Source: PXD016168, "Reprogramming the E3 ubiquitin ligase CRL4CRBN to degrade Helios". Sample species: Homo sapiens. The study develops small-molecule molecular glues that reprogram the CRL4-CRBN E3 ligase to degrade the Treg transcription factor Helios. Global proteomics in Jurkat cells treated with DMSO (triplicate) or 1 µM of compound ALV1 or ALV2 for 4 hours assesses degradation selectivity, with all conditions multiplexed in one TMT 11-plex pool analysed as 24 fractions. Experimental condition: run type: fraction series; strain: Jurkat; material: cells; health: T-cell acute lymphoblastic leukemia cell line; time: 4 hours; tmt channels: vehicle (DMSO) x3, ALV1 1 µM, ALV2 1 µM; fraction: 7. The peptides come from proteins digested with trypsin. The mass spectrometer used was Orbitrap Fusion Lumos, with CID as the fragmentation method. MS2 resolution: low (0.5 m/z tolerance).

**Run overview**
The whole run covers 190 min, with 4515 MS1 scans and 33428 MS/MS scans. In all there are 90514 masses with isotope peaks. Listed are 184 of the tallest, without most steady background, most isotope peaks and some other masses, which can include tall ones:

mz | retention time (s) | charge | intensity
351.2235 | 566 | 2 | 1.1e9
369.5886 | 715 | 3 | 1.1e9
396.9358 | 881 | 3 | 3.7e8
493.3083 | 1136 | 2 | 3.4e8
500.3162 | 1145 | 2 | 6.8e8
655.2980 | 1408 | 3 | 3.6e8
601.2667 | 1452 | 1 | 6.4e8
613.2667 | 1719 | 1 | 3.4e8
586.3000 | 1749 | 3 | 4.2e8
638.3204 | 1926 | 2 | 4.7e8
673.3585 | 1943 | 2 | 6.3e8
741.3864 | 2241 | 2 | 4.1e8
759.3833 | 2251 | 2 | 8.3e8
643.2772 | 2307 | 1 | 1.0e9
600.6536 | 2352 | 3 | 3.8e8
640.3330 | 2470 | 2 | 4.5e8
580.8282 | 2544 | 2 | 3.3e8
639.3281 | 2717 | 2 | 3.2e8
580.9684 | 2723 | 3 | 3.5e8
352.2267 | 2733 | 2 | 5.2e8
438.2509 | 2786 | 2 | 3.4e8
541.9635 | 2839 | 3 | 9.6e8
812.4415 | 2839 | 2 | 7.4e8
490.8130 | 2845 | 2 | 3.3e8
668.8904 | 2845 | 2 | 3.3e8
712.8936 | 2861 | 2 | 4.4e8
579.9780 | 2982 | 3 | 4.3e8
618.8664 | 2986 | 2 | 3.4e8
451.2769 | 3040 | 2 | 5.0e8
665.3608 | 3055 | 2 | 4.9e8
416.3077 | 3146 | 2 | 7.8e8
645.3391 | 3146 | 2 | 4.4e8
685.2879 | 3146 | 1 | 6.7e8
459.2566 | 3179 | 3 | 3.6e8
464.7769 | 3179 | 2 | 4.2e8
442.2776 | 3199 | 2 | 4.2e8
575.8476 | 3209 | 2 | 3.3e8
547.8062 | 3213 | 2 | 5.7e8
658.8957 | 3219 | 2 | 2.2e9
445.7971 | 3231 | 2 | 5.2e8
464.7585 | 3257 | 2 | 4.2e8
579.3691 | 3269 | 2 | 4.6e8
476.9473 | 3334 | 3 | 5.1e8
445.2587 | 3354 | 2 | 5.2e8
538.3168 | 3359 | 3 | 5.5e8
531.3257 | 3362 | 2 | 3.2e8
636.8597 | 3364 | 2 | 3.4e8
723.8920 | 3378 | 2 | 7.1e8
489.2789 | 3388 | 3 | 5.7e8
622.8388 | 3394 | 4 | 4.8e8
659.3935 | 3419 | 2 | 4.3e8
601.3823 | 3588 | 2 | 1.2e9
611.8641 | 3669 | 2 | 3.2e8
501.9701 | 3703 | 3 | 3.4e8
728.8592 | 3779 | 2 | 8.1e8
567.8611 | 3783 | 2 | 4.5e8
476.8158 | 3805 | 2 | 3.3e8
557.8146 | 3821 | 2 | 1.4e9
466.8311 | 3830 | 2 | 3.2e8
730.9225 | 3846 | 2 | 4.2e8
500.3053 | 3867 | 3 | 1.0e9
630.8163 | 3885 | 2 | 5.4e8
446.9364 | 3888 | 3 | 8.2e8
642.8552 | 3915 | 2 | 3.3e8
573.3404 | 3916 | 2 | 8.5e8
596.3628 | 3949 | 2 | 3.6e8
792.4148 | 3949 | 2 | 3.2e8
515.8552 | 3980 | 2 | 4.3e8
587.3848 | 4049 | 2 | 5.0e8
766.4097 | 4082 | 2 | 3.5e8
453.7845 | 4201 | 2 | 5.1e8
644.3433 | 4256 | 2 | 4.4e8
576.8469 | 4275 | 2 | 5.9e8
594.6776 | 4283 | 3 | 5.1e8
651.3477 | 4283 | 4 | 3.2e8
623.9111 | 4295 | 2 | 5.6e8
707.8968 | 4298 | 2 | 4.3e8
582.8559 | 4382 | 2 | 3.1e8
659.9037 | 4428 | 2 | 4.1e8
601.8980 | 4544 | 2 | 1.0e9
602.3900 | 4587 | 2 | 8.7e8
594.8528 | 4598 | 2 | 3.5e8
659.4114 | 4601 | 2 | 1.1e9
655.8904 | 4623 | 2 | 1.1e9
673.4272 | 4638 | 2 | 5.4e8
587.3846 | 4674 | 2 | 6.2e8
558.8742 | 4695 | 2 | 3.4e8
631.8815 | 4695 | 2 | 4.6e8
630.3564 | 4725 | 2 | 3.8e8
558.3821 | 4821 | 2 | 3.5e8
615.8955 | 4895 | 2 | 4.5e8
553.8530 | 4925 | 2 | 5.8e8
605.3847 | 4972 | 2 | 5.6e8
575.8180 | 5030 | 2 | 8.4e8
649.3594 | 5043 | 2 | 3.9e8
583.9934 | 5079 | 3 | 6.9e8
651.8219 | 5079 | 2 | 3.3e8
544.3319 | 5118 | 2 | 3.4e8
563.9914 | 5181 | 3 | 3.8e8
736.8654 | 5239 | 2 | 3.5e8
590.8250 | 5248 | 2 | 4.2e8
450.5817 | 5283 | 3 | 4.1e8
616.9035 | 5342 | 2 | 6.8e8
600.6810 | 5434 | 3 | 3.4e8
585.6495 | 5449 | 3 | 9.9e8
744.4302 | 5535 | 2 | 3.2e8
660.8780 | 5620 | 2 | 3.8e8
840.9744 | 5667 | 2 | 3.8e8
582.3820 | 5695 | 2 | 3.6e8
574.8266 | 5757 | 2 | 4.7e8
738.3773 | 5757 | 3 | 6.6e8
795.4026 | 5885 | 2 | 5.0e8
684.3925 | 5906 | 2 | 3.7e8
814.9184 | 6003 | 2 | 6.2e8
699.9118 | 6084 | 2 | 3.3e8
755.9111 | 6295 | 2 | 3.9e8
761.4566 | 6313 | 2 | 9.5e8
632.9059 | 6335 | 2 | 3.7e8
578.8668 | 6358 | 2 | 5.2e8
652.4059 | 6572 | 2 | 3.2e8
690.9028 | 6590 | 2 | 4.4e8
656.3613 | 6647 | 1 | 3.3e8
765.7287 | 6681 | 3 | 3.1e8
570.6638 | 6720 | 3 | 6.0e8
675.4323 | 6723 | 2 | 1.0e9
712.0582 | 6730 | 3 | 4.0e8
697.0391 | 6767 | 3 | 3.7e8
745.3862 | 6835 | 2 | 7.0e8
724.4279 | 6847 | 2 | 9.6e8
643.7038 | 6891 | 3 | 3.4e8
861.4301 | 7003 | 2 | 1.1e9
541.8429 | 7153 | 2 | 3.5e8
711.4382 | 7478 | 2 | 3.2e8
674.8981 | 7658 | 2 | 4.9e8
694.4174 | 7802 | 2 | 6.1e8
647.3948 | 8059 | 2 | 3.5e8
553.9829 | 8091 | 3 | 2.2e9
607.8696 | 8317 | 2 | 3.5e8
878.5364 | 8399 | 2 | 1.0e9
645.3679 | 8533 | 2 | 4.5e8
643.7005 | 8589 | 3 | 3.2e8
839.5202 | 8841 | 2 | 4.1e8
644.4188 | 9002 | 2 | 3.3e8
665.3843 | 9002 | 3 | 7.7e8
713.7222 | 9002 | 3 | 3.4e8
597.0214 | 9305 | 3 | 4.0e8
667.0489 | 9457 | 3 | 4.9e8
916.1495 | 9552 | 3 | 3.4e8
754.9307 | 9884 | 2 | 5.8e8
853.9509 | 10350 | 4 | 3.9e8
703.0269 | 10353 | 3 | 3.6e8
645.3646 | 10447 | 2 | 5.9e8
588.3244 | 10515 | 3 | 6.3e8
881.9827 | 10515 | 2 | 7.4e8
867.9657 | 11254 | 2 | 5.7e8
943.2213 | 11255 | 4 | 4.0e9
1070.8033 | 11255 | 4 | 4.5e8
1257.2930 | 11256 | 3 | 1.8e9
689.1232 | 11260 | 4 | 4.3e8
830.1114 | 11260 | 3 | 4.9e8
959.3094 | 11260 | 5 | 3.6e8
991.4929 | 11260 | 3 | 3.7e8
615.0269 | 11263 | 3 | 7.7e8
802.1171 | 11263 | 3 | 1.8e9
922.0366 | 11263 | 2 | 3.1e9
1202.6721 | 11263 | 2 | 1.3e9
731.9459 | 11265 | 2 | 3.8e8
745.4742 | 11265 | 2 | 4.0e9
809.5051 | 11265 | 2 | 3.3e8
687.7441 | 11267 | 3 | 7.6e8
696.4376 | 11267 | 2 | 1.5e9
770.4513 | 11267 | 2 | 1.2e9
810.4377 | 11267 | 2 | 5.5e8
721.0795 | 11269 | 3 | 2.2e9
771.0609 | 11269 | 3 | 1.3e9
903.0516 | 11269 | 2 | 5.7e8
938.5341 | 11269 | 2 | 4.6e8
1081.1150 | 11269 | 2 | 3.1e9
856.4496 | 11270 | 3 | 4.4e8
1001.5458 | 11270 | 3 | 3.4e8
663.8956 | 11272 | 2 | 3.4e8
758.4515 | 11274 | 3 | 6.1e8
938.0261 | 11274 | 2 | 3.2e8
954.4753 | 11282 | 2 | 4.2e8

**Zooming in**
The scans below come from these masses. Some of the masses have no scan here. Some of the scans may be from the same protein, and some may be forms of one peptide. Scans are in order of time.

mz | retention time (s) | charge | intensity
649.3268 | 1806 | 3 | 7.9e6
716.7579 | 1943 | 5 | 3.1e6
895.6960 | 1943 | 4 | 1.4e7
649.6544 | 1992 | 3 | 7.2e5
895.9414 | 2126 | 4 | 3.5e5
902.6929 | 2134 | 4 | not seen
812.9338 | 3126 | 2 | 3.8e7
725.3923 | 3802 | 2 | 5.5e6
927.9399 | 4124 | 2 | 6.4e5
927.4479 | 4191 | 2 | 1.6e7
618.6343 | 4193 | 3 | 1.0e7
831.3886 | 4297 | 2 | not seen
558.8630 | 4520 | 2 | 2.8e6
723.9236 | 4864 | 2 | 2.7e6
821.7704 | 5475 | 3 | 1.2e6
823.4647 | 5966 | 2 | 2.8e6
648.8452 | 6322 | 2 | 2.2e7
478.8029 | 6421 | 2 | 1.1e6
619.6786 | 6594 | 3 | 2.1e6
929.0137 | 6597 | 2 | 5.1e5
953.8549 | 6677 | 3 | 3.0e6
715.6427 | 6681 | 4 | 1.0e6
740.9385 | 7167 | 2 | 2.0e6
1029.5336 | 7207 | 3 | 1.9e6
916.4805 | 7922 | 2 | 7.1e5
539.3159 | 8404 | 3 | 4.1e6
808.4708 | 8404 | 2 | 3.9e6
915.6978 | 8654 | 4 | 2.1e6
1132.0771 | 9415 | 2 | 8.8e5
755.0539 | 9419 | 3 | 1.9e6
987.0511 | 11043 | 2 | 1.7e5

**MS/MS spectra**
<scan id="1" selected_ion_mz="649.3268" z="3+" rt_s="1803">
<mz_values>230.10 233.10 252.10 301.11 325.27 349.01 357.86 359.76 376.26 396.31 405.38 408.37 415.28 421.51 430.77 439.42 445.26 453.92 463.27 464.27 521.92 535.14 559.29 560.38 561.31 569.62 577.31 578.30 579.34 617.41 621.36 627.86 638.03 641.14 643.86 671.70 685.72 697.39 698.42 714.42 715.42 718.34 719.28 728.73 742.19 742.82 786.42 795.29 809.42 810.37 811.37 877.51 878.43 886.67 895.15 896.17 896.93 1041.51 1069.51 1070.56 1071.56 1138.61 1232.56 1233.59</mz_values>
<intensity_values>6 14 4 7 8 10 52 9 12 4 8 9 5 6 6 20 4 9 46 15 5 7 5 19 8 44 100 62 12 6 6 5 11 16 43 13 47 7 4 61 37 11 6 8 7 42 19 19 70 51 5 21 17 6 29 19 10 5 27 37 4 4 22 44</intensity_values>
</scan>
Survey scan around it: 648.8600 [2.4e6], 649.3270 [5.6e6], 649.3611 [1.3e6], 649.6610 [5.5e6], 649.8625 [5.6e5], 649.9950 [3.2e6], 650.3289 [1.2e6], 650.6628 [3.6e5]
Proposed sequence: (tmt)-QGYAC(cam)PYYHNSK(tmt)
Confidence: firm, 99%
Close rivals: none close
Protein: RING finger protein unkempt homolog (UNK, Q9C0B0)
Explained peaks: [(357.86, "y4^2+"), (376.26, "y1"), (405.38, "b5^2+"), (415.28, "b2"), (439.42, "y5^2+"), (453.92, "b6^2+"), (463.27, "y2"), (464.27, "y2 isotope"), (559.29, "y3-H2O"), (569.62, "y7^2+"), (577.31, "y3"), (621.36, "a4"), (685.72, "b9^2+"), (697.39, "y4-NH3"), (714.42, "y4"), (742.82, "b10^2+"), (795.29, "y11^2+"), (809.42, "b5"), (877.51, "y5"), (1069.51, "b7"), (1232.56, "b8")]

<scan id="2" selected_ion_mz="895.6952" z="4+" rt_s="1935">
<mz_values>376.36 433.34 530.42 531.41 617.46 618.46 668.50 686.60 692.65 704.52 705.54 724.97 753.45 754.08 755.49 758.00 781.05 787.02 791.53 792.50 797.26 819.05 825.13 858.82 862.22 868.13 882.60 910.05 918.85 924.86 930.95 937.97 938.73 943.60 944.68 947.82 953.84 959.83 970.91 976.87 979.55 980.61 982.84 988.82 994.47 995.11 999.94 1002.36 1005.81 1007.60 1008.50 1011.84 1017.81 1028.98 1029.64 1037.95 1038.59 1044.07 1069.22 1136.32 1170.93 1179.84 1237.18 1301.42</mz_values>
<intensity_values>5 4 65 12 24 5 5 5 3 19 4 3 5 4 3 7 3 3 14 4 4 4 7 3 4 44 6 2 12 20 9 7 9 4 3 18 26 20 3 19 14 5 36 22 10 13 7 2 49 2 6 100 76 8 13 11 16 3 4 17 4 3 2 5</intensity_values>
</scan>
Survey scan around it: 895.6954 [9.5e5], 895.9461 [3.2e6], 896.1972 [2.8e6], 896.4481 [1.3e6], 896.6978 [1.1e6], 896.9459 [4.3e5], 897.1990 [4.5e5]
Proposed sequence: (tmt)-SPSPSSPAAVNHHSSSDISPVSNESTSSSPGK(tmt)
Confidence: firm, 99%
Close rivals: none close
Protein: Peroxisomal membrane protein PEX14 (PEX14, O75381)
Explained peaks: [(376.36, "y1"), (433.34, "y2"), (530.42, "y3"), (531.41, "y3 isotope"), (617.46, "y4"), (618.46, "y4 isotope"), (704.52, "y5"), (705.54, "y5 isotope"), (753.45, "y13^2+"), (791.53, "y6"), (792.50, "y6 isotope"), (868.13, "b24^3+"), (937.97, "b17^2+"), (959.83, "b27^3+ or y27-H2O^3+"), (979.55, "y8"), (980.61, "y8 isotope"), (994.47, "b18^2+"), (1017.81, "b29^3+"), (1028.98, "b19-H2O^2+"), (1037.95, "b19^2+"), (1136.32, "b21^2+"), (1179.84, "b22^2+"), (1301.42, "b24^2+")]

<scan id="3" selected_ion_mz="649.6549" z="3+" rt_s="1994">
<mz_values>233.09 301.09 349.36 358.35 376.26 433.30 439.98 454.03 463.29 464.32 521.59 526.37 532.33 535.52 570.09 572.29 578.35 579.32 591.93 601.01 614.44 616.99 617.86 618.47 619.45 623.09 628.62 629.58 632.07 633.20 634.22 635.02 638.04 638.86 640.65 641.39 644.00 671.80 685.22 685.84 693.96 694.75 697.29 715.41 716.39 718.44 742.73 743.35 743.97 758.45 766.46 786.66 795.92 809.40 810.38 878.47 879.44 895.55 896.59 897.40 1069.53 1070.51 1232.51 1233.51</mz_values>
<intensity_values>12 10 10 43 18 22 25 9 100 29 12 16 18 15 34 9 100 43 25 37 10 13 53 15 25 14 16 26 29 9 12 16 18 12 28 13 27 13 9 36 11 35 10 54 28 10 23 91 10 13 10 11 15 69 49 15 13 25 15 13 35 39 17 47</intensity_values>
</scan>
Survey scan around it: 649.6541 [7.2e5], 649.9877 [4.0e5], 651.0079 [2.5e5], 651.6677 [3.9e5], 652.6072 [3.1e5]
Compared with scan 1, this peptide measures about 0.98 Da heavier. Recurring here: scan 1's b5, b6^2+, b7, b8, b10^2+, y1, y2 and y7^2+.
Proposed sequence: (tmt)-QGYAC(cam)PYYHN(deam)SK(tmt)
Confidence: good, 90%
Close rivals: none close
Protein: RING finger protein unkempt homolog (UNK, Q9C0B0)
Explained peaks: [(376.26, "y1"), (439.98, "y5^2+"), (454.03, "b6^2+"), (463.29, "y2"), (464.32, "y2 isotope"), (521.59, "y6^2+"), (526.37, "b7-H2O^2+"), (535.52, "b7^2+"), (570.09, "y7^2+"), (578.35, "y3 or b3"), (616.99, "b8^2+"), (644.00, "prec-H2O^3+"), (685.22, "y9^2+ or b9^2+"), (715.41, "y4"), (716.39, "y4 isotope"), (742.73, "b10^2+"), (786.66, "b11^2+ or y11-H2O^2+"), (809.40, "b5"), (878.47, "y5"), (1069.53, "b7"), (1232.51, "b8")]

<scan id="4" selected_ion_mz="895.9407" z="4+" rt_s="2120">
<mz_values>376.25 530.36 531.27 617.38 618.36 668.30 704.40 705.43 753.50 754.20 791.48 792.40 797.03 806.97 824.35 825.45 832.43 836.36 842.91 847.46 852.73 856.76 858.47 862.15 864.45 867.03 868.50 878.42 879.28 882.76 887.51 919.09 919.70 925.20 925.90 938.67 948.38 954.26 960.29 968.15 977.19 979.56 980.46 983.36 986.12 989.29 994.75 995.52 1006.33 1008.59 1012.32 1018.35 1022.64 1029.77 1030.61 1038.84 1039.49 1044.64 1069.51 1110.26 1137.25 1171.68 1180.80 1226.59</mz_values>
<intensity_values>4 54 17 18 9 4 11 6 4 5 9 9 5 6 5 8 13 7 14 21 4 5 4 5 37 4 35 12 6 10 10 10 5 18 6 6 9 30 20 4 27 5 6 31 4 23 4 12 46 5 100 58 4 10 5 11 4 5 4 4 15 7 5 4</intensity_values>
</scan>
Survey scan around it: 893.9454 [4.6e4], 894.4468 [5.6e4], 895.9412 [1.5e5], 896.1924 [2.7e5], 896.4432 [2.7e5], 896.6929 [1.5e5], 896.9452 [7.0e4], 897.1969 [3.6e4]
Proposed sequence: (tmt)-SPSPSSPAAVN(deam)HHSSSDISPVSNESTSSSPGK(tmt)
Confidence: tentative, 50%
Close rivals: none of these - tentative, 50%
Protein: Peroxisomal membrane protein PEX14 (PEX14, O75381), if the peptide is right
Explained peaks: [(376.25, "y1"), (530.36, "y3"), (531.27, "y3 isotope"), (617.38, "y4"), (618.36, "y4 isotope"), (704.40, "y5"), (705.43, "y5 isotope"), (753.50, "y13^2+"), (791.48, "y6"), (797.03, "y14^2+"), (825.45, "b23^3+"), (868.50, "b24^3+"), (938.67, "b17^2+"), (979.56, "y8"), (1029.77, "b19-H2O^2+"), (1038.84, "b19^2+"), (1110.26, "y20^2+")]

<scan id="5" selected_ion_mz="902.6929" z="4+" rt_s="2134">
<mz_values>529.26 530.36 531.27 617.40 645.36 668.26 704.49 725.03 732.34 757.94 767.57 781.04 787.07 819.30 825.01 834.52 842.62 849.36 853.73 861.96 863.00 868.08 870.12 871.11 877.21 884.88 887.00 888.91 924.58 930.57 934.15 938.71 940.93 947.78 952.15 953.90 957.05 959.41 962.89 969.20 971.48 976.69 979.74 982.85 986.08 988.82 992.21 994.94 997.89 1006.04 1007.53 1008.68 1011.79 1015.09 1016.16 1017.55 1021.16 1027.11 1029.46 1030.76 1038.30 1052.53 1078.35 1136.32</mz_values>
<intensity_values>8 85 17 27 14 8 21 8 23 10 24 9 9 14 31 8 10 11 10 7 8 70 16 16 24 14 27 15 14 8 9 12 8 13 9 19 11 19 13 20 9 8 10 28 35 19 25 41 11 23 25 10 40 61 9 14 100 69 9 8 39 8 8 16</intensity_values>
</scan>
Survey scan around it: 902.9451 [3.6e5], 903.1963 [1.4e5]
Proposed sequence: unassigned

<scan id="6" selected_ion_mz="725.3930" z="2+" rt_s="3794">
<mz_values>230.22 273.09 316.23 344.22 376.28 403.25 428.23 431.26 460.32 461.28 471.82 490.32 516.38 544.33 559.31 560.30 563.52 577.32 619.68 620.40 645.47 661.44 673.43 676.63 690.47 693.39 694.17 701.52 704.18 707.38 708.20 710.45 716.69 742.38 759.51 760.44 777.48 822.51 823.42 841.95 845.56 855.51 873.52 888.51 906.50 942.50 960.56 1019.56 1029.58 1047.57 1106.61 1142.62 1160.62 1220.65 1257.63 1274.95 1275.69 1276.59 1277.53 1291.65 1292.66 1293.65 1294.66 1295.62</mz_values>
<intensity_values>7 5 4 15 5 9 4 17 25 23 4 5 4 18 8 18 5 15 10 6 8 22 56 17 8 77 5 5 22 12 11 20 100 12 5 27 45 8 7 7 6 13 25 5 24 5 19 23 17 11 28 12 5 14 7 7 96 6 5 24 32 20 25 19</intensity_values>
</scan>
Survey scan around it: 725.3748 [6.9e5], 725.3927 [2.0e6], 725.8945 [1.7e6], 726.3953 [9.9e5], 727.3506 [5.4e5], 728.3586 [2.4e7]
Proposed sequence: (tmt)-NSLESISSIDR
Confidence: firm, 99%
Close rivals: none close
Protein: Protein scribble homolog (SCRIB, Q14160)
Explained peaks: [(273.09, "y2-NH3"), (316.23, "a1"), (344.22, "b1"), (403.25, "y3 or a2"), (431.26, "b2"), (490.32, "y4"), (516.38, "a3"), (544.33, "b3"), (559.31, "y5-H2O"), (560.30, "y5-NH3"), (577.32, "y5"), (645.47, "a4"), (673.43, "b4"), (690.47, "y6"), (716.69, "prec-H2O^2+"), (742.38, "b5-H2O"), (759.51, "y7-H2O"), (760.44, "b5"), (777.48, "y7"), (845.56, "a6"), (855.51, "b6-H2O"), (873.52, "b6"), (888.51, "y8-H2O"), (906.50, "y8"), (942.50, "b7-H2O"), (960.56, "b7"), (1019.56, "y9"), (1029.58, "b8-H2O"), (1047.57, "b8"), (1106.61, "y10"), (1142.62, "b9-H2O"), (1160.62, "b9"), (1257.63, "b10-H2O"), (1275.69, "b10"), (1276.59, "b10 isotope")]

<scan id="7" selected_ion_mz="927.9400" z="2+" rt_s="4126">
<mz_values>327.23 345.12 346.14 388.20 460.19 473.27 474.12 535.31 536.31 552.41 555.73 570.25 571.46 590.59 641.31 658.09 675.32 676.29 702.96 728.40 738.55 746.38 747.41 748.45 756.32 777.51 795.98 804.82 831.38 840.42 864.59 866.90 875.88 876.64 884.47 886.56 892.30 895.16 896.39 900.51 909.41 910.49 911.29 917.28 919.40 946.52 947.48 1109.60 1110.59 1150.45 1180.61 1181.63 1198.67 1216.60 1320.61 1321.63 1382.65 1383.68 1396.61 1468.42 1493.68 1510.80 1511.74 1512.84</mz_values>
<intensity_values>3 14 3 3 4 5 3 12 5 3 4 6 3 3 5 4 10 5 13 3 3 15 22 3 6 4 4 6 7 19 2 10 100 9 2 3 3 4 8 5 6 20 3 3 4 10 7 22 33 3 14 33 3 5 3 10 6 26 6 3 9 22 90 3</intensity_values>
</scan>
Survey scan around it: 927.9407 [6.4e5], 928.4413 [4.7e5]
Proposed sequence: (tmt)-ASFPDQAYAN(deam)SQPAAS
Confidence: good, 90%
Close rivals: none close
Protein: Signaling threshold-regulating transmembrane adapter 1 (SIT1, Q9Y3P8)
Explained peaks: [(327.23, "y4-H2O"), (345.12, "y4"), (388.20, "b2"), (473.27, "y5"), (535.31, "b3"), (536.31, "b3 isotope"), (675.32, "y7"), (676.29, "y7 isotope"), (728.40, "y8-H2O"), (746.38, "y8"), (747.41, "b5"), (748.45, "b5 isotope"), (892.30, "y9-NH3"), (909.41, "y9"), (946.52, "b7"), (947.48, "b7 isotope"), (1109.60, "b8"), (1180.61, "b9"), (1320.61, "y13"), (1382.65, "b11"), (1493.68, "b12-NH3"), (1510.80, "b12")]

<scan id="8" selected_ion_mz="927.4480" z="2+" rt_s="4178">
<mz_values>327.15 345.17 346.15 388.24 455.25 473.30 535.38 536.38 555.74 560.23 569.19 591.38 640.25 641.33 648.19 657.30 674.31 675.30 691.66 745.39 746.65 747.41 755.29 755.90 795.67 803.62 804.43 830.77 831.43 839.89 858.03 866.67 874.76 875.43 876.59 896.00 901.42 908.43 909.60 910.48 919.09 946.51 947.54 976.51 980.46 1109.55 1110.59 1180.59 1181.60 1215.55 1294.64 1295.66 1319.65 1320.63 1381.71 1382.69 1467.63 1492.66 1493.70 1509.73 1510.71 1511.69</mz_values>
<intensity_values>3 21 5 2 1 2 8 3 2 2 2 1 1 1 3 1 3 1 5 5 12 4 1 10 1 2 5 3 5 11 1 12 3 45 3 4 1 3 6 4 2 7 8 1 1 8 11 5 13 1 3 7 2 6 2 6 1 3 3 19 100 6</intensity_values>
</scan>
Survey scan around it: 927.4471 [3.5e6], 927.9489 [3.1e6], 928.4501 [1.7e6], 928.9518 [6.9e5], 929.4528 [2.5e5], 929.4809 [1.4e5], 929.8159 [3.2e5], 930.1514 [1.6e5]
Compared with scan 7, this peptide measures about 0.98 Da lighter. The peaks in common include scan 7's b2, b3, b5, b7, b8, b9, y4 and y5.
Proposed sequence: (tmt)-ASFPDQAYANSQPAAS
Confidence: firm, 99%
Close rivals: none close
Protein: Signaling threshold-regulating transmembrane adapter 1 (SIT1, Q9Y3P8)
Explained peaks: [(327.15, "y4-H2O"), (345.17, "y4"), (388.24, "b2"), (473.30, "y5"), (535.38, "b3"), (536.38, "b3 isotope"), (560.23, "y6"), (674.31, "y7"), (675.30, "y7 isotope"), (745.39, "y8"), (747.41, "b5"), (875.43, "b6"), (876.59, "b6 isotope"), (908.43, "y9"), (946.51, "b7"), (1109.55, "b8"), (1180.59, "b9"), (1294.64, "b10"), (1319.65, "y13"), (1381.71, "b11"), (1492.66, "b12-NH3"), (1493.70, "b12-NH3 isotope"), (1509.73, "b12")]

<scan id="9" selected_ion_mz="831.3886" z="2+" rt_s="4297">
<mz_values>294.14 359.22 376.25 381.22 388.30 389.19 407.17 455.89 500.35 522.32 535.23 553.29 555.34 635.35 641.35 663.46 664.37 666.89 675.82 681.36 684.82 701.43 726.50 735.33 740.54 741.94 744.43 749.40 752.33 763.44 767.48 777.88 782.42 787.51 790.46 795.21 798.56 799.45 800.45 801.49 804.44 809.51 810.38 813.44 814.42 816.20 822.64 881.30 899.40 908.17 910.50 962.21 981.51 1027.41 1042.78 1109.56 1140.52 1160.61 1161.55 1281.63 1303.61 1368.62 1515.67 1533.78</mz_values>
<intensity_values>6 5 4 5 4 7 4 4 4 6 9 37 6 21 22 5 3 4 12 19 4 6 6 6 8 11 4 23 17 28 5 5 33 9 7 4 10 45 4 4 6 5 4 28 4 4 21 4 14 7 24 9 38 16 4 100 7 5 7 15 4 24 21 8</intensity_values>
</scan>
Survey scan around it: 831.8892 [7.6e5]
Proposed sequence: (tmt)-EYLQM(ox)AQN(deam)GSFQ
Confidence: good, 90%
Close rivals: none close
Protein: Isoform 3 of Cysteine--tRNA ligase, cytoplasmic (CARS1, P49589-3) (or a close relative)
Explained peaks: [(294.14, "y2"), (359.22, "b1"), (381.22, "y3"), (522.32, "b2"), (535.23, "y5-H2O"), (553.29, "y5"), (635.35, "b3"), (681.36, "y6"), (735.33, "y7-NH3"), (752.33, "y7"), (763.44, "b4"), (822.64, "prec-H2O^2+"), (881.30, "y8-H2O"), (899.40, "y8"), (910.50, "b5"), (981.51, "b6"), (1027.41, "y9"), (1109.56, "b7"), (1140.52, "y10"), (1281.63, "b9"), (1303.61, "y11"), (1368.62, "b10"), (1515.67, "b11")]

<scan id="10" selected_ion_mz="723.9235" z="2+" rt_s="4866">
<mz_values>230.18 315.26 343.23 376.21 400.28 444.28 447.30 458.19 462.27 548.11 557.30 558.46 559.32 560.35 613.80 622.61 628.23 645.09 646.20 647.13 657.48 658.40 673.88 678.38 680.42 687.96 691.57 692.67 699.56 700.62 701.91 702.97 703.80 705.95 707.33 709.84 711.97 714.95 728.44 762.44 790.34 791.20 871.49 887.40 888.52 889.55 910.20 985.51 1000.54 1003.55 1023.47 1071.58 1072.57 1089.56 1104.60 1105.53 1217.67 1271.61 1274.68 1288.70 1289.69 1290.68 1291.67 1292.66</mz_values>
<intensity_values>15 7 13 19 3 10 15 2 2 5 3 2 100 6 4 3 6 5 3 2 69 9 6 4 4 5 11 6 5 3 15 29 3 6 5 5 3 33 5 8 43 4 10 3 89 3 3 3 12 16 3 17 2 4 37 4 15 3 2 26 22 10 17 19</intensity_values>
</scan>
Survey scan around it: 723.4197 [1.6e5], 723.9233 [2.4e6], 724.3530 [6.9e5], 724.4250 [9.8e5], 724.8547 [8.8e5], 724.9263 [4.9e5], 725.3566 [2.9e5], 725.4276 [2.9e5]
Proposed sequence: (tmt)-LTDC(cam)APLAK(tmt)
Confidence: firm, 99%
Close rivals: none close
Protein: Scm-like with four MBT domains protein 2 (SFMBT2, Q5VUG0)
Explained peaks: [(315.26, "a1"), (343.23, "b1"), (376.21, "y1"), (444.28, "b2"), (447.30, "y2"), (559.32, "b3"), (560.35, "y3"), (657.48, "y4"), (658.40, "y4 isotope"), (714.95, "prec-H2O^2+"), (728.44, "y5"), (762.44, "a5"), (790.34, "b5"), (791.20, "b5 isotope"), (871.49, "y6-NH3"), (887.40, "b6"), (888.52, "y6"), (889.55, "y6 isotope"), (985.51, "y7-H2O"), (1000.54, "b7"), (1003.55, "y7"), (1071.58, "b8"), (1072.57, "b8 isotope"), (1104.60, "y8"), (1105.53, "y8 isotope")]

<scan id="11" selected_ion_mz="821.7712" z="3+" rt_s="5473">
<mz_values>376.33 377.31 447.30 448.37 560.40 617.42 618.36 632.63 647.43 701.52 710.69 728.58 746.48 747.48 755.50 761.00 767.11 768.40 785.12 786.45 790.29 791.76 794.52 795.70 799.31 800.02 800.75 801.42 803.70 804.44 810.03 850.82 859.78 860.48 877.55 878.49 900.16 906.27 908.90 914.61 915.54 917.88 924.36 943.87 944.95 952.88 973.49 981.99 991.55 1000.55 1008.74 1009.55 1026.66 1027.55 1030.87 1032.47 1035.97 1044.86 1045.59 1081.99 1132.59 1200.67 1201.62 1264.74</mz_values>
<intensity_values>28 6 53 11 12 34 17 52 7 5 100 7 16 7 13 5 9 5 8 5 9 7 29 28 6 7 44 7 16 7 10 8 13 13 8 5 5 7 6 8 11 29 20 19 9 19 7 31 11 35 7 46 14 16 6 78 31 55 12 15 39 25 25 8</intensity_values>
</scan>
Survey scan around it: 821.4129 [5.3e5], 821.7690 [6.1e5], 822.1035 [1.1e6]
Proposed sequence: SITVTQDEGIRPSTTMEGLAK(tmt)
Confidence: firm, 99%
Close rivals: none close
Protein: 3-ketoacyl-CoA thiolase, peroxisomal (ACAA1, P09110)
Explained peaks: [(376.33, "y1"), (377.31, "y1 isotope"), (447.30, "y2"), (448.37, "y2 isotope"), (560.40, "y3"), (617.42, "y4"), (618.36, "y4 isotope"), (632.63, "y10^2+"), (701.52, "y11-H2O^2+"), (710.69, "y11^2+"), (746.48, "y5"), (747.48, "y5 isotope"), (767.11, "y12^2+"), (785.12, "b15-H2O^2+"), (859.78, "b16^2+ or y14^2+"), (877.55, "y6"), (878.49, "y6 isotope"), (917.88, "y15^2+"), (924.36, "b17^2+"), (952.88, "b18^2+"), (981.99, "y16^2+"), (1027.55, "b10-NH3"), (1032.47, "y17^2+"), (1044.86, "b20^2+"), (1081.99, "y18^2+"), (1132.59, "y19^2+"), (1200.67, "b11")]

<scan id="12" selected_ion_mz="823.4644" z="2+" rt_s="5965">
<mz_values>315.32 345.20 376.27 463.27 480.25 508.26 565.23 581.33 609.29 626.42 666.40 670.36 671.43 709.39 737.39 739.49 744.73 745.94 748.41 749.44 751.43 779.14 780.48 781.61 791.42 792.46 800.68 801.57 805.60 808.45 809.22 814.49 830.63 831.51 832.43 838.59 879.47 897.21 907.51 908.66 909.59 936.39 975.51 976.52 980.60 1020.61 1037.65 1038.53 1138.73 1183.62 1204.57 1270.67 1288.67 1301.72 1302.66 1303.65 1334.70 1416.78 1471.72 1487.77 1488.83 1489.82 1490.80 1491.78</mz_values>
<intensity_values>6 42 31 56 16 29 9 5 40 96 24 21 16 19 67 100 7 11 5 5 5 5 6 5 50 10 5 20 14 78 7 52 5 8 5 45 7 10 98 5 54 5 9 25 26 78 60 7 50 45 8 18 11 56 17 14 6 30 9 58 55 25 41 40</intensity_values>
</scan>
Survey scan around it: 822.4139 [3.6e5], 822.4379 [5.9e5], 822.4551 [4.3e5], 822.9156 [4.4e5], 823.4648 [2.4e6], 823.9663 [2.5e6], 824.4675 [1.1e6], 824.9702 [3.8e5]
Proposed sequence: (tmt)-DYTGAAVLYSK(tmt)
Confidence: firm, 99%
Close rivals: none close
Protein: Protein-lysine N-methyltransferase SMYD4 (SMYD4, Q8IYR2)
Explained peaks: [(345.20, "b1"), (376.27, "y1"), (463.27, "y2"), (480.25, "a2"), (508.26, "b2"), (581.33, "a3"), (609.29, "b3"), (626.42, "y3"), (666.40, "b4"), (709.39, "a5"), (737.39, "b5"), (739.49, "y4"), (780.48, "a6"), (808.45, "b6"), (814.49, "prec-H2O^2+"), (838.59, "y5"), (879.47, "a7"), (907.51, "b7"), (908.66, "b7 isotope"), (909.59, "y6"), (980.60, "y7"), (1020.61, "b8"), (1037.65, "y8"), (1038.53, "y8 isotope"), (1138.73, "y9"), (1183.62, "b9"), (1270.67, "b10"), (1301.72, "y10"), (1302.66, "y10 isotope")]

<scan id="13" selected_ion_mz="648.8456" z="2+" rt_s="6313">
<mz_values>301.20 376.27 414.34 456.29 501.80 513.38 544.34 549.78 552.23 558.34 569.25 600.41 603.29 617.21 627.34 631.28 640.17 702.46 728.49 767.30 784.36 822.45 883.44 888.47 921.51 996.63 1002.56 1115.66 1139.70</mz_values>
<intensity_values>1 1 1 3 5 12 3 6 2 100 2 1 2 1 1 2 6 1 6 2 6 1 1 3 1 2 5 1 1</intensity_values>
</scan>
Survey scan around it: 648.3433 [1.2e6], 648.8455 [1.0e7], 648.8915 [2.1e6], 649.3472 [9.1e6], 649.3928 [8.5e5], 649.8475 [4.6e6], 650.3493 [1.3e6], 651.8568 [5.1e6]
Proposed sequence: (tmt)-ALVSQC(cam)NLY
Confidence: firm, 99%
Close rivals: none close
Protein: Isoform 3 of Cysteine--tRNA ligase, cytoplasmic (CARS1, P49589-3) (or a close relative)
Explained peaks: [(301.20, "b1"), (414.34, "b2"), (513.38, "b3"), (600.41, "b4"), (728.49, "b5"), (784.36, "y6"), (888.47, "b6"), (1002.56, "b7"), (1115.66, "b8")]

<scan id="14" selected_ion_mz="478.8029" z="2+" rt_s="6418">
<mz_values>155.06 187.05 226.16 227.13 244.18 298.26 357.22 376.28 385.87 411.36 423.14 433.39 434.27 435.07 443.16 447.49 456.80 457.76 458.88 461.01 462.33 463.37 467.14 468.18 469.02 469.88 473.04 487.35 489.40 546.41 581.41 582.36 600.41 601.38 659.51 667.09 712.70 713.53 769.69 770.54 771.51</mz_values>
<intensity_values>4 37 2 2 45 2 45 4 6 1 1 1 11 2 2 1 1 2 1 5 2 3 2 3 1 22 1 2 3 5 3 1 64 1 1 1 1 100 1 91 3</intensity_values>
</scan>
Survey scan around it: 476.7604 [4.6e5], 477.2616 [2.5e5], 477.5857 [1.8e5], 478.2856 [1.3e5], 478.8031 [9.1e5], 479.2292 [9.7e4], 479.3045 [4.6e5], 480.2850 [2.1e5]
Proposed sequence: (tmt)-GVTIIGPA
Confidence: firm, 99%
Close rivals: none close
Protein: ATP-citrate synthase (ACLY, P53396)
Explained peaks: [(187.05, "y2"), (244.18, "y3"), (357.22, "y4"), (469.88, "prec-H2O^2+"), (600.41, "b4"), (601.38, "b4 isotope"), (713.53, "b5"), (770.54, "b6"), (771.51, "b6 isotope")]

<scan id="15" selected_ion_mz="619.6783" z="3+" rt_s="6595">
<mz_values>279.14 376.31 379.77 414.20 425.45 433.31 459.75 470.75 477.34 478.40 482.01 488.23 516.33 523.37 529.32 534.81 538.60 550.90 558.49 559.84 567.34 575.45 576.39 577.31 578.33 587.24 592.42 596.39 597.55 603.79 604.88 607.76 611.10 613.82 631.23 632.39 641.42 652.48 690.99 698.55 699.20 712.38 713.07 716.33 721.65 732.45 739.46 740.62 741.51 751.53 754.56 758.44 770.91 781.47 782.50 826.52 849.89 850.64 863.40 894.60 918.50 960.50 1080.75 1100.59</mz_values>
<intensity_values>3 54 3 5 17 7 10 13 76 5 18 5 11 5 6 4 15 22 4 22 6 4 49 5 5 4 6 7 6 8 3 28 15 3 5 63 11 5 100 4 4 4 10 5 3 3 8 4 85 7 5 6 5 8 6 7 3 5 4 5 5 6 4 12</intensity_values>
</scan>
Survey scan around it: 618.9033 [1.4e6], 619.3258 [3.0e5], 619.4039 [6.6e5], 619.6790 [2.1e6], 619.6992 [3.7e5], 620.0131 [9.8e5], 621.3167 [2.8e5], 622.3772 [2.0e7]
Proposed sequence: (tmt)-SLQEAC(cam)LSYVTK(tmt)
Confidence: firm, 99%
Close rivals: none close
Protein: GATOR1 complex protein NPRL2 (NPRL2, Q8WTW4)
Explained peaks: [(376.31, "y1"), (459.75, "b6^2+"), (470.75, "y6^2+"), (477.34, "y2"), (478.40, "y2 isotope"), (516.33, "b7^2+"), (559.84, "b8^2+"), (576.39, "y3"), (577.31, "y3 isotope"), (632.39, "b9-H2O^2+"), (641.42, "b9^2+ or y9-H2O^2+"), (690.99, "b10^2+"), (739.46, "y4"), (740.62, "y4 isotope"), (741.51, "b11^2+"), (758.44, "b5"), (770.91, "y11^2+"), (826.52, "y5"), (918.50, "b6"), (1100.59, "b8-H2O")]

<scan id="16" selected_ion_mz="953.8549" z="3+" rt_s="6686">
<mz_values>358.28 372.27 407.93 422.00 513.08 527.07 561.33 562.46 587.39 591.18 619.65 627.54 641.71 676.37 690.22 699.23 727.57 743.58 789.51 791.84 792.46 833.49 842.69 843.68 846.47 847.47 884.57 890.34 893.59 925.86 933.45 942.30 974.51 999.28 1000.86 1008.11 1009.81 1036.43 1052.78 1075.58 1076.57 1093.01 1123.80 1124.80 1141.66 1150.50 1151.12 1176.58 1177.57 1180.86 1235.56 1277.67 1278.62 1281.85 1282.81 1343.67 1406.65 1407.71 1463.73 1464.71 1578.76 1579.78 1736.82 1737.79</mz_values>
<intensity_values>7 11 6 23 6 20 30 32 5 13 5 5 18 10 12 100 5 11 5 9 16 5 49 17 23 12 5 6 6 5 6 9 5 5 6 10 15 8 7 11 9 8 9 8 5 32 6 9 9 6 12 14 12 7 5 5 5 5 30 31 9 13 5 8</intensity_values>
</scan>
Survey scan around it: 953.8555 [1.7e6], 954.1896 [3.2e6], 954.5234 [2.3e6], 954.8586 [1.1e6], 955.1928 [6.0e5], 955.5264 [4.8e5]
Proposed sequence: (tmt)-K(tmt)GVVPLAGTDGETTTQGLDGLSER
Confidence: firm, 99%
Close rivals: none close
Protein: Fructose-bisphosphate aldolase C (ALDOC, P09972)
Explained peaks: [(372.27, "b3^2+"), (422.00, "b4^2+"), (527.07, "b6^2+"), (561.33, "y5"), (562.46, "b7^2+"), (587.39, "b1"), (591.18, "b8^2+"), (627.54, "b2-NH3"), (641.71, "b9^2+"), (676.37, "y6"), (699.23, "b10^2+"), (727.57, "b11^2+"), (743.58, "b3"), (789.51, "y7"), (792.46, "b12^2+"), (833.49, "b13-H2O^2+"), (842.69, "b13^2+ or b4"), (846.47, "y8"), (847.47, "y8 isotope"), (974.51, "y9"), (1009.81, "y20^2+"), (1036.43, "b17^2+"), (1052.78, "b6"), (1075.58, "y10"), (1076.57, "y10 isotope"), (1093.01, "b18^2+"), (1123.80, "b7"), (1124.80, "b7 isotope"), (1150.50, "b19^2+"), (1176.58, "y11"), (1180.86, "b8"), (1235.56, "b21^2+"), (1277.67, "y12"), (1278.62, "y12 isotope"), (1281.85, "b9"), (1282.81, "b9 isotope"), (1406.65, "y13"), (1407.71, "y13 isotope"), (1463.73, "y14"), (1464.71, "y14 isotope"), (1578.76, "y15"), (1736.82, "y17")]

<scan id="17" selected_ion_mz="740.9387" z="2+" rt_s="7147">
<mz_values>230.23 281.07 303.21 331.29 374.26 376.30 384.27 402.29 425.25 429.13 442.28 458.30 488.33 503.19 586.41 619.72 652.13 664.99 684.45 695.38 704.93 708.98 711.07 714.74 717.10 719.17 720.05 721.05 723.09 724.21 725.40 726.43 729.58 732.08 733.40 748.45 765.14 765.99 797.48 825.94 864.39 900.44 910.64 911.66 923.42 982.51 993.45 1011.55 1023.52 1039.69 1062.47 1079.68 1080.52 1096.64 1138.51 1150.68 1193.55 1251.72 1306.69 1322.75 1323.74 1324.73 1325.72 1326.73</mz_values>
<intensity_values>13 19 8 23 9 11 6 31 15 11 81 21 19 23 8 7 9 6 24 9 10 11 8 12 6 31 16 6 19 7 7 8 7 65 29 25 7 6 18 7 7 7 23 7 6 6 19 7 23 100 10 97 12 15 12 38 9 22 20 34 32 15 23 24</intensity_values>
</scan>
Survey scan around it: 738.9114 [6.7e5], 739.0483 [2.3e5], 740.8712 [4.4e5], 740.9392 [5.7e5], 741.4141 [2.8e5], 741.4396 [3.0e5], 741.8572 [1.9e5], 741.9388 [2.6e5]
Proposed sequence: (tmt)-TAPANLLEGPLR
Confidence: firm, 99%
Close rivals: none close
Protein: Scm-like with four MBT domains protein 2 (SFMBT2, Q5VUG0)
Explained peaks: [(303.21, "a1"), (331.29, "b1"), (374.26, "a2"), (384.27, "b2-H2O"), (402.29, "b2"), (425.25, "y4-NH3"), (442.28, "y4"), (684.45, "b5 or y6"), (732.08, "prec-H2O^2+"), (797.48, "b6 or y7"), (910.64, "b7"), (982.51, "y9"), (1011.55, "a8"), (1039.69, "b8"), (1079.68, "y10"), (1080.52, "y10 isotope"), (1096.64, "b9"), (1150.68, "y11"), (1306.69, "b11")]

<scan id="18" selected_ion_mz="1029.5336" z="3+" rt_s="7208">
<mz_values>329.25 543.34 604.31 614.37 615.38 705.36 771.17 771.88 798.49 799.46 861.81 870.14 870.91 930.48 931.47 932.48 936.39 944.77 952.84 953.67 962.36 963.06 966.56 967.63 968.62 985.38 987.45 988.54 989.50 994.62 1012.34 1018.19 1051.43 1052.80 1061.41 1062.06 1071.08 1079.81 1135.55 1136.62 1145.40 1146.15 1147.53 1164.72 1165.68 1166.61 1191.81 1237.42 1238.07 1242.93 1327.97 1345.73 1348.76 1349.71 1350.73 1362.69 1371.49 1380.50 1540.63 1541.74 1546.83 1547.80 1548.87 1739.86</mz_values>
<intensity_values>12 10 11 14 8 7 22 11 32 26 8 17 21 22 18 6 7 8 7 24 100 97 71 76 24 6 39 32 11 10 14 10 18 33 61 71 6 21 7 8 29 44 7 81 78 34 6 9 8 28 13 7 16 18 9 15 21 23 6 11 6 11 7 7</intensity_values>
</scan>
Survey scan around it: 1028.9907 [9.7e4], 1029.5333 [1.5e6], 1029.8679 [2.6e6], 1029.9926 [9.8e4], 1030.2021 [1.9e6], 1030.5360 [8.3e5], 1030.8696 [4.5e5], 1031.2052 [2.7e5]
Proposed sequence: (tmt)-LAEAPSPAPTPSPTPVEDLGPQTSTSPGR
Confidence: good, 90%
Close rivals: none close
Protein: Protein scribble homolog (SCRIB, Q14160)
Explained peaks: [(329.25, "y3"), (543.34, "b3"), (604.31, "y6"), (614.37, "b4"), (705.36, "y7"), (771.17, "y15^2+"), (798.49, "b6"), (870.14, "y17^2+"), (930.48, "y9"), (936.39, "b17^2+"), (962.36, "y19^2+"), (966.56, "b8"), (987.45, "y10"), (1012.34, "y20^2+"), (1061.41, "y21^2+"), (1145.40, "y23^2+"), (1164.72, "b10"), (1191.81, "b22^2+"), (1237.42, "y25^2+"), (1348.76, "b12"), (1540.63, "y15"), (1546.83, "b14")]

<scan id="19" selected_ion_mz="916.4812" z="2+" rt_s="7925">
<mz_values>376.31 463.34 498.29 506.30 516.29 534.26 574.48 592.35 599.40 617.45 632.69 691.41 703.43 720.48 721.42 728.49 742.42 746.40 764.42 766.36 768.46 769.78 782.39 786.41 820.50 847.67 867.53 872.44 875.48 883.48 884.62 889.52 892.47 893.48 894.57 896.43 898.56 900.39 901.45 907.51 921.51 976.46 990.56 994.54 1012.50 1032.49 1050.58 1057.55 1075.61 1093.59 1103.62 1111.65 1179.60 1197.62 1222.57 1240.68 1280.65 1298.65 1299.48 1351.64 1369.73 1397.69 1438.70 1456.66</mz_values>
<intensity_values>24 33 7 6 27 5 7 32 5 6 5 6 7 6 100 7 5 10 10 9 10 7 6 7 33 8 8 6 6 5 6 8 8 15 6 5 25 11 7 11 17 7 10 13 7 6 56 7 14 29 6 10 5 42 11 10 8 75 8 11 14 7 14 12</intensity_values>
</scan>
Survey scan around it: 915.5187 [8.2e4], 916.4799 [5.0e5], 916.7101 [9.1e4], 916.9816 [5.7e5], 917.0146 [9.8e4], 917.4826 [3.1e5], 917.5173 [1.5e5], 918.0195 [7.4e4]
Proposed sequence: LFSSVTFETVEESK(tmt)
Confidence: firm, 99%
Close rivals: none close
Protein: Exportin-5 (XPO5, Q9HAV4)
Explained peaks: [(376.31, "y1"), (463.34, "y2"), (506.30, "a5"), (516.29, "b5-H2O"), (534.26, "b5"), (592.35, "y3"), (599.40, "y8^2+"), (617.45, "b6-H2O"), (703.43, "y4-H2O"), (721.42, "y4"), (764.42, "b7-H2O"), (782.39, "b7"), (786.41, "y12^2+"), (820.50, "y5"), (883.48, "a8"), (893.48, "b8-H2O"), (894.57, "b8-H2O isotope"), (907.51, "prec-H2O^2+"), (921.51, "y6"), (994.54, "b9-H2O"), (1012.50, "b9"), (1032.49, "y7-H2O"), (1050.58, "y7"), (1093.59, "b10-H2O"), (1111.65, "b10"), (1179.60, "y8-H2O"), (1197.62, "y8"), (1222.57, "b11-H2O"), (1240.68, "b11"), (1280.65, "y9-H2O"), (1298.65, "y9"), (1299.48, "y9 isotope"), (1351.64, "b12-H2O"), (1369.73, "b12"), (1397.69, "y10"), (1438.70, "b13-H2O"), (1456.66, "b13")]

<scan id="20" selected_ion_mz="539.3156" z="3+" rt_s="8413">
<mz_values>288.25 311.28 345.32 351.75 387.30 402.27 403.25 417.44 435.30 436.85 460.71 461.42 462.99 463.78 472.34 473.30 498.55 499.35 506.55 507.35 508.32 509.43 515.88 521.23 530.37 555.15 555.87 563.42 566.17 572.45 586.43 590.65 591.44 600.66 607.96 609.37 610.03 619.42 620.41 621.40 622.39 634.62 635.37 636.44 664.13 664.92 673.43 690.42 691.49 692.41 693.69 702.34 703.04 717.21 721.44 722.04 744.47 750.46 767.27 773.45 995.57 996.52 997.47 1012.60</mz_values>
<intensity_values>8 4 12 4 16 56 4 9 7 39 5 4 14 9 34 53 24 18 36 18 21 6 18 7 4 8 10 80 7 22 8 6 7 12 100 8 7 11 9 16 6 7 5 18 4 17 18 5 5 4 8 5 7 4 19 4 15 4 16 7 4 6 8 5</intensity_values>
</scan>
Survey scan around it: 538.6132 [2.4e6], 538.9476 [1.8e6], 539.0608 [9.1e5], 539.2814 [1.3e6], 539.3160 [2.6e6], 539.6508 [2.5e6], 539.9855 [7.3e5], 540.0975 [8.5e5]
Proposed sequence: (tmt)-SSGLQAVASIAGGIR
Confidence: firm, 99%
Close rivals: none close
Protein: 3-ketoacyl-CoA thiolase, peroxisomal (ACAA1, P09110)
Explained peaks: [(288.25, "y2"), (345.32, "y3"), (402.27, "y4"), (403.25, "y4 isotope"), (436.85, "b7^2+"), (461.42, "b3"), (472.34, "b8^2+"), (473.30, "y5"), (515.88, "b9^2+"), (563.42, "b10-H2O^2+"), (572.45, "b10^2+"), (586.43, "y6"), (607.96, "b11^2+"), (636.44, "b12^2+"), (664.92, "b13^2+"), (673.43, "y7"), (702.34, "b5"), (721.44, "b14^2+"), (744.47, "y8"), (773.45, "b6"), (1012.60, "b9-H2O")]

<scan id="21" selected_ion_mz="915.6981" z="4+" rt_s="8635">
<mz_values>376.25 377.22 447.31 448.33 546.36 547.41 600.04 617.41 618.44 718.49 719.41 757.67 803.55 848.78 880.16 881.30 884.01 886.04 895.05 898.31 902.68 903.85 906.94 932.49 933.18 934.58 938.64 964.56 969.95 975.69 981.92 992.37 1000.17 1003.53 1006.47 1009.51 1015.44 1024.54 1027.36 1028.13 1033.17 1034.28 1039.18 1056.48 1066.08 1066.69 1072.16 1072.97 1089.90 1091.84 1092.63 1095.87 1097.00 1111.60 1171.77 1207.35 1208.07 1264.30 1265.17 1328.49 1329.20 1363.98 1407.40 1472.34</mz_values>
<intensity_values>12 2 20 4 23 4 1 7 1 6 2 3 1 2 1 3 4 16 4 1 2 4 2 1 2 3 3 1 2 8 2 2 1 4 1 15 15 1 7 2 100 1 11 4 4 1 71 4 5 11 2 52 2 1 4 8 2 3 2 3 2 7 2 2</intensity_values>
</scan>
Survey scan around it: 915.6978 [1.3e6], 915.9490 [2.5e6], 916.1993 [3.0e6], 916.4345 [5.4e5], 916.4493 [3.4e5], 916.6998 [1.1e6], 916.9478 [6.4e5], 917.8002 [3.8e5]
Proposed sequence: (tmt)-IGTC(cam)ATMFSSEVQFGHAGAC(cam)ANQASETAVAK(tmt)
Confidence: firm, 99%
Close rivals: none close
Protein: ATP-citrate synthase (ACLY, P53396)
Explained peaks: [(376.25, "y1"), (377.22, "y1 isotope"), (447.31, "y2"), (448.33, "y2 isotope"), (546.36, "y3"), (547.41, "y3 isotope"), (617.41, "y4"), (618.44, "y4 isotope"), (718.49, "y5"), (719.41, "y5 isotope"), (886.04, "b14-H2O^2+ or b23^3+"), (934.58, "y7"), (1056.48, "b18^2+"), (1091.84, "b19^2+"), (1171.77, "b20^2+"), (1264.30, "b22^2+"), (1407.40, "b25^2+")]

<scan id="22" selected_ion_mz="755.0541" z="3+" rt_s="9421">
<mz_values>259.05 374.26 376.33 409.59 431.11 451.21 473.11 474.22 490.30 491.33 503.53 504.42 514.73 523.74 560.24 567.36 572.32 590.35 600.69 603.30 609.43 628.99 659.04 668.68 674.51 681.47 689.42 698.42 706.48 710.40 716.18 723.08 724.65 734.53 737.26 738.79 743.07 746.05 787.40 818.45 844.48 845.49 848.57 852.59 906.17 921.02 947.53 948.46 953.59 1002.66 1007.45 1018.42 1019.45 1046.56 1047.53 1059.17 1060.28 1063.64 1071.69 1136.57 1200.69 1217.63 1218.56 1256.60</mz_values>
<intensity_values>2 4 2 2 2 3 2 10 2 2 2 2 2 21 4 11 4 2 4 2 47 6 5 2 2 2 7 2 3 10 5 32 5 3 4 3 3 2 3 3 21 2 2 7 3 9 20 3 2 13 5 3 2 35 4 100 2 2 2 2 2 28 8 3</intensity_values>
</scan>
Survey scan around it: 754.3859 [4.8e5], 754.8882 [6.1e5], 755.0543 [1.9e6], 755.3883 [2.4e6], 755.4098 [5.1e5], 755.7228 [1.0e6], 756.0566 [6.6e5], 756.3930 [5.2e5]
Proposed sequence: (tmt)-SGESVEEVPLYGNLHYLQ
Confidence: firm, 99%
Close rivals: none close
Protein: Signaling threshold-regulating transmembrane adapter 1 (SIT1, Q9Y3P8)
Explained peaks: [(374.26, "b2"), (523.74, "b8^2+"), (560.24, "y4"), (590.35, "b4"), (609.43, "y10^2+"), (628.99, "b10^2+"), (659.04, "y11^2+"), (689.42, "b5"), (710.40, "b11^2+"), (723.08, "y12^2+"), (818.45, "b6"), (844.48, "y7"), (845.49, "y7 isotope"), (852.59, "b14^2+"), (921.02, "b15^2+"), (947.53, "b7"), (948.46, "b7 isotope"), (1002.66, "b16^2+"), (1007.45, "y8"), (1046.56, "b8"), (1047.53, "b8 isotope"), (1059.17, "b17^2+"), (1200.69, "y10-NH3"), (1217.63, "y10"), (1218.56, "y10 isotope"), (1256.60, "b10")]

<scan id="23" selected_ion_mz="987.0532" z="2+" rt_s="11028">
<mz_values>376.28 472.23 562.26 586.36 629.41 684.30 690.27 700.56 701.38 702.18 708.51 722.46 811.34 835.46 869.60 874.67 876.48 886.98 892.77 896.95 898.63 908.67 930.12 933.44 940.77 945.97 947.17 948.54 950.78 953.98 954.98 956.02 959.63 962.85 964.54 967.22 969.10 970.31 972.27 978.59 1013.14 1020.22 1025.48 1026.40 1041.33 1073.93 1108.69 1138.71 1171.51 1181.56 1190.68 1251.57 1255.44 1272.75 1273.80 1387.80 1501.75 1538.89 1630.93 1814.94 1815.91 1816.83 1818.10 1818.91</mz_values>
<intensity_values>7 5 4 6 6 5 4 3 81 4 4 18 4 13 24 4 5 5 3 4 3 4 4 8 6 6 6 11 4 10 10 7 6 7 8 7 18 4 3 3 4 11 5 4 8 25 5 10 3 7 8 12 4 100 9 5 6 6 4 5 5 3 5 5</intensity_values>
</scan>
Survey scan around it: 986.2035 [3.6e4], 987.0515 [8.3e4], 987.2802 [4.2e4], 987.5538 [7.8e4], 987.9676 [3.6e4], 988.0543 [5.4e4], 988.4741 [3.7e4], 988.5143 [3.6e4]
Proposed sequence: (tmt)-LENDPNIIIC(cam)WK(tmt)
Confidence: firm, 99%
Close rivals: none close
Protein: GATOR1 complex protein NPRL2 (NPRL2, Q8WTW4)
Explained peaks: [(376.28, "y1"), (472.23, "b2"), (562.26, "y2"), (586.36, "b3"), (684.30, "b4-NH3"), (701.38, "b4"), (702.18, "b4 isotope"), (722.46, "y3"), (835.46, "y4"), (948.54, "y5"), (1025.48, "b7"), (1026.40, "b7 isotope"), (1138.71, "b8"), (1251.57, "b9"), (1272.75, "y8"), (1273.80, "y8 isotope"), (1387.80, "y9"), (1501.75, "y10"), (1630.93, "y11")]

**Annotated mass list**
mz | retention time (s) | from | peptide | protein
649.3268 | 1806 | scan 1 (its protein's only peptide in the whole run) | (tmt)-QGYAC(cam)PYYHNSK(tmt) | UNK (rests on one peptide)
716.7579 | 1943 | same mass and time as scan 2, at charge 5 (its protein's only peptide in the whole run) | (tmt)-SPSPSSPAAVNHHSSSDISPVSNESTSSSPGK(tmt) | PEX14 (rests on one peptide)
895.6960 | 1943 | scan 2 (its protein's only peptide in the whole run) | (tmt)-SPSPSSPAAVNHHSSSDISPVSNESTSSSPGK(tmt) | PEX14 (rests on one peptide)
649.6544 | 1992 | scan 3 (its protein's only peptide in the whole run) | (tmt)-QGYAC(cam)PYYHN(deam)SK(tmt) | UNK (rests on one peptide)
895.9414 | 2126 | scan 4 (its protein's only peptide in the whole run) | (tmt)-SPSPSSPAAVN(deam)HHSSSDISPVSNESTSSSPGK(tmt) (only a guess) | PEX14, if the peptide is right (rests on one peptide)
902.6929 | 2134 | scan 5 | not assigned | -
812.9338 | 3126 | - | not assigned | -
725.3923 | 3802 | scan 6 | (tmt)-NSLESISSIDR | SCRIB
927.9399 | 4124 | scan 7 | (tmt)-ASFPDQAYAN(deam)SQPAAS | SIT1
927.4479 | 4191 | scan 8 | (tmt)-ASFPDQAYANSQPAAS | SIT1
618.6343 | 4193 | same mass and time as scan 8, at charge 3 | (tmt)-ASFPDQAYANSQPAAS | SIT1
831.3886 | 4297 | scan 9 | (tmt)-EYLQM(ox)AQN(deam)GSFQ | CARS1 (or a close relative)
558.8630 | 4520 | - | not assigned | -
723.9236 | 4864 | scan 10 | (tmt)-LTDC(cam)APLAK(tmt) | SFMBT2
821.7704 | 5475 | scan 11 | SITVTQDEGIRPSTTMEGLAK(tmt) | ACAA1
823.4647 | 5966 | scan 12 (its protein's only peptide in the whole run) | (tmt)-DYTGAAVLYSK(tmt) | SMYD4 (rests on one peptide)
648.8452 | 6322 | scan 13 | (tmt)-ALVSQC(cam)NLY | CARS1 (or a close relative)
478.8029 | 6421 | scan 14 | (tmt)-GVTIIGPA | ACLY
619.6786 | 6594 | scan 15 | (tmt)-SLQEAC(cam)LSYVTK(tmt) | NPRL2
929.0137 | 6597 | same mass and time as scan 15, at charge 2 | (tmt)-SLQEAC(cam)LSYVTK(tmt) | NPRL2
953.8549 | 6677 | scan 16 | (tmt)-K(tmt)GVVPLAGTDGETTTQGLDGLSER | ALDOC
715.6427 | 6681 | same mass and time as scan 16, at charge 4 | (tmt)-K(tmt)GVVPLAGTDGETTTQGLDGLSER | ALDOC
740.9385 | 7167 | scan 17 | (tmt)-TAPANLLEGPLR | SFMBT2
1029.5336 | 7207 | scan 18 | (tmt)-LAEAPSPAPTPSPTPVEDLGPQTSTSPGR | SCRIB
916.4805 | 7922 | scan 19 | LFSSVTFETVEESK(tmt) | XPO5
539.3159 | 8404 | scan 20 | (tmt)-SSGLQAVASIAGGIR | ACAA1
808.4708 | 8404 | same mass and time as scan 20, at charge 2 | (tmt)-SSGLQAVASIAGGIR | ACAA1
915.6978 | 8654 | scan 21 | (tmt)-IGTC(cam)ATMFSSEVQFGHAGAC(cam)ANQASETAVAK(tmt) | ACLY
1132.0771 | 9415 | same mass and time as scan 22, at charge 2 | (tmt)-SGESVEEVPLYGNLHYLQ | SIT1
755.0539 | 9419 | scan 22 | (tmt)-SGESVEEVPLYGNLHYLQ | SIT1
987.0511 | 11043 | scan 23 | (tmt)-LENDPNIIIC(cam)WK(tmt) | NPRL2

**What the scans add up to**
- Scans 6 and 18: 2 peptides of Protein scribble homolog (SCRIB, Q14160). These scans cover residues 1219-1229 and 1536-1564 of its 1655 residues.
- Scans 7, 8 and 22: 2 peptides of Signaling threshold-regulating transmembrane adapter 1 (SIT1, Q9Y3P8). These scans cover residues 80-97 and 181-196 of its 196 residues.
- Scans 9 and 13: 2 peptides of Isoform 3 of Cysteine--tRNA ligase, cytoplasmic (CARS1, P49589-3). These scans cover residues 603-611 and 820-831 of its 831 residues. Each could also come from a close relative.
- Scans 10 and 17: 2 peptides of Scm-like with four MBT domains protein 2 (SFMBT2, Q5VUG0). These scans cover residues 167-178 and 835-843 of its 894 residues.
- Scans 11 and 20: 2 peptides of 3-ketoacyl-CoA thiolase, peroxisomal (ACAA1, P09110). These scans cover residues 124-138 and 239-259 of its 424 residues.
- Scans 14 and 21: 2 peptides of ATP-citrate synthase (ACLY, P53396). These scans cover residues 617-624 and 745-775 of its 1101 residues.
- Scans 15 and 23: 2 peptides of GATOR1 complex protein NPRL2 (NPRL2, Q8WTW4). These scans cover residues 259-270 and 369-380 of its 380 residues.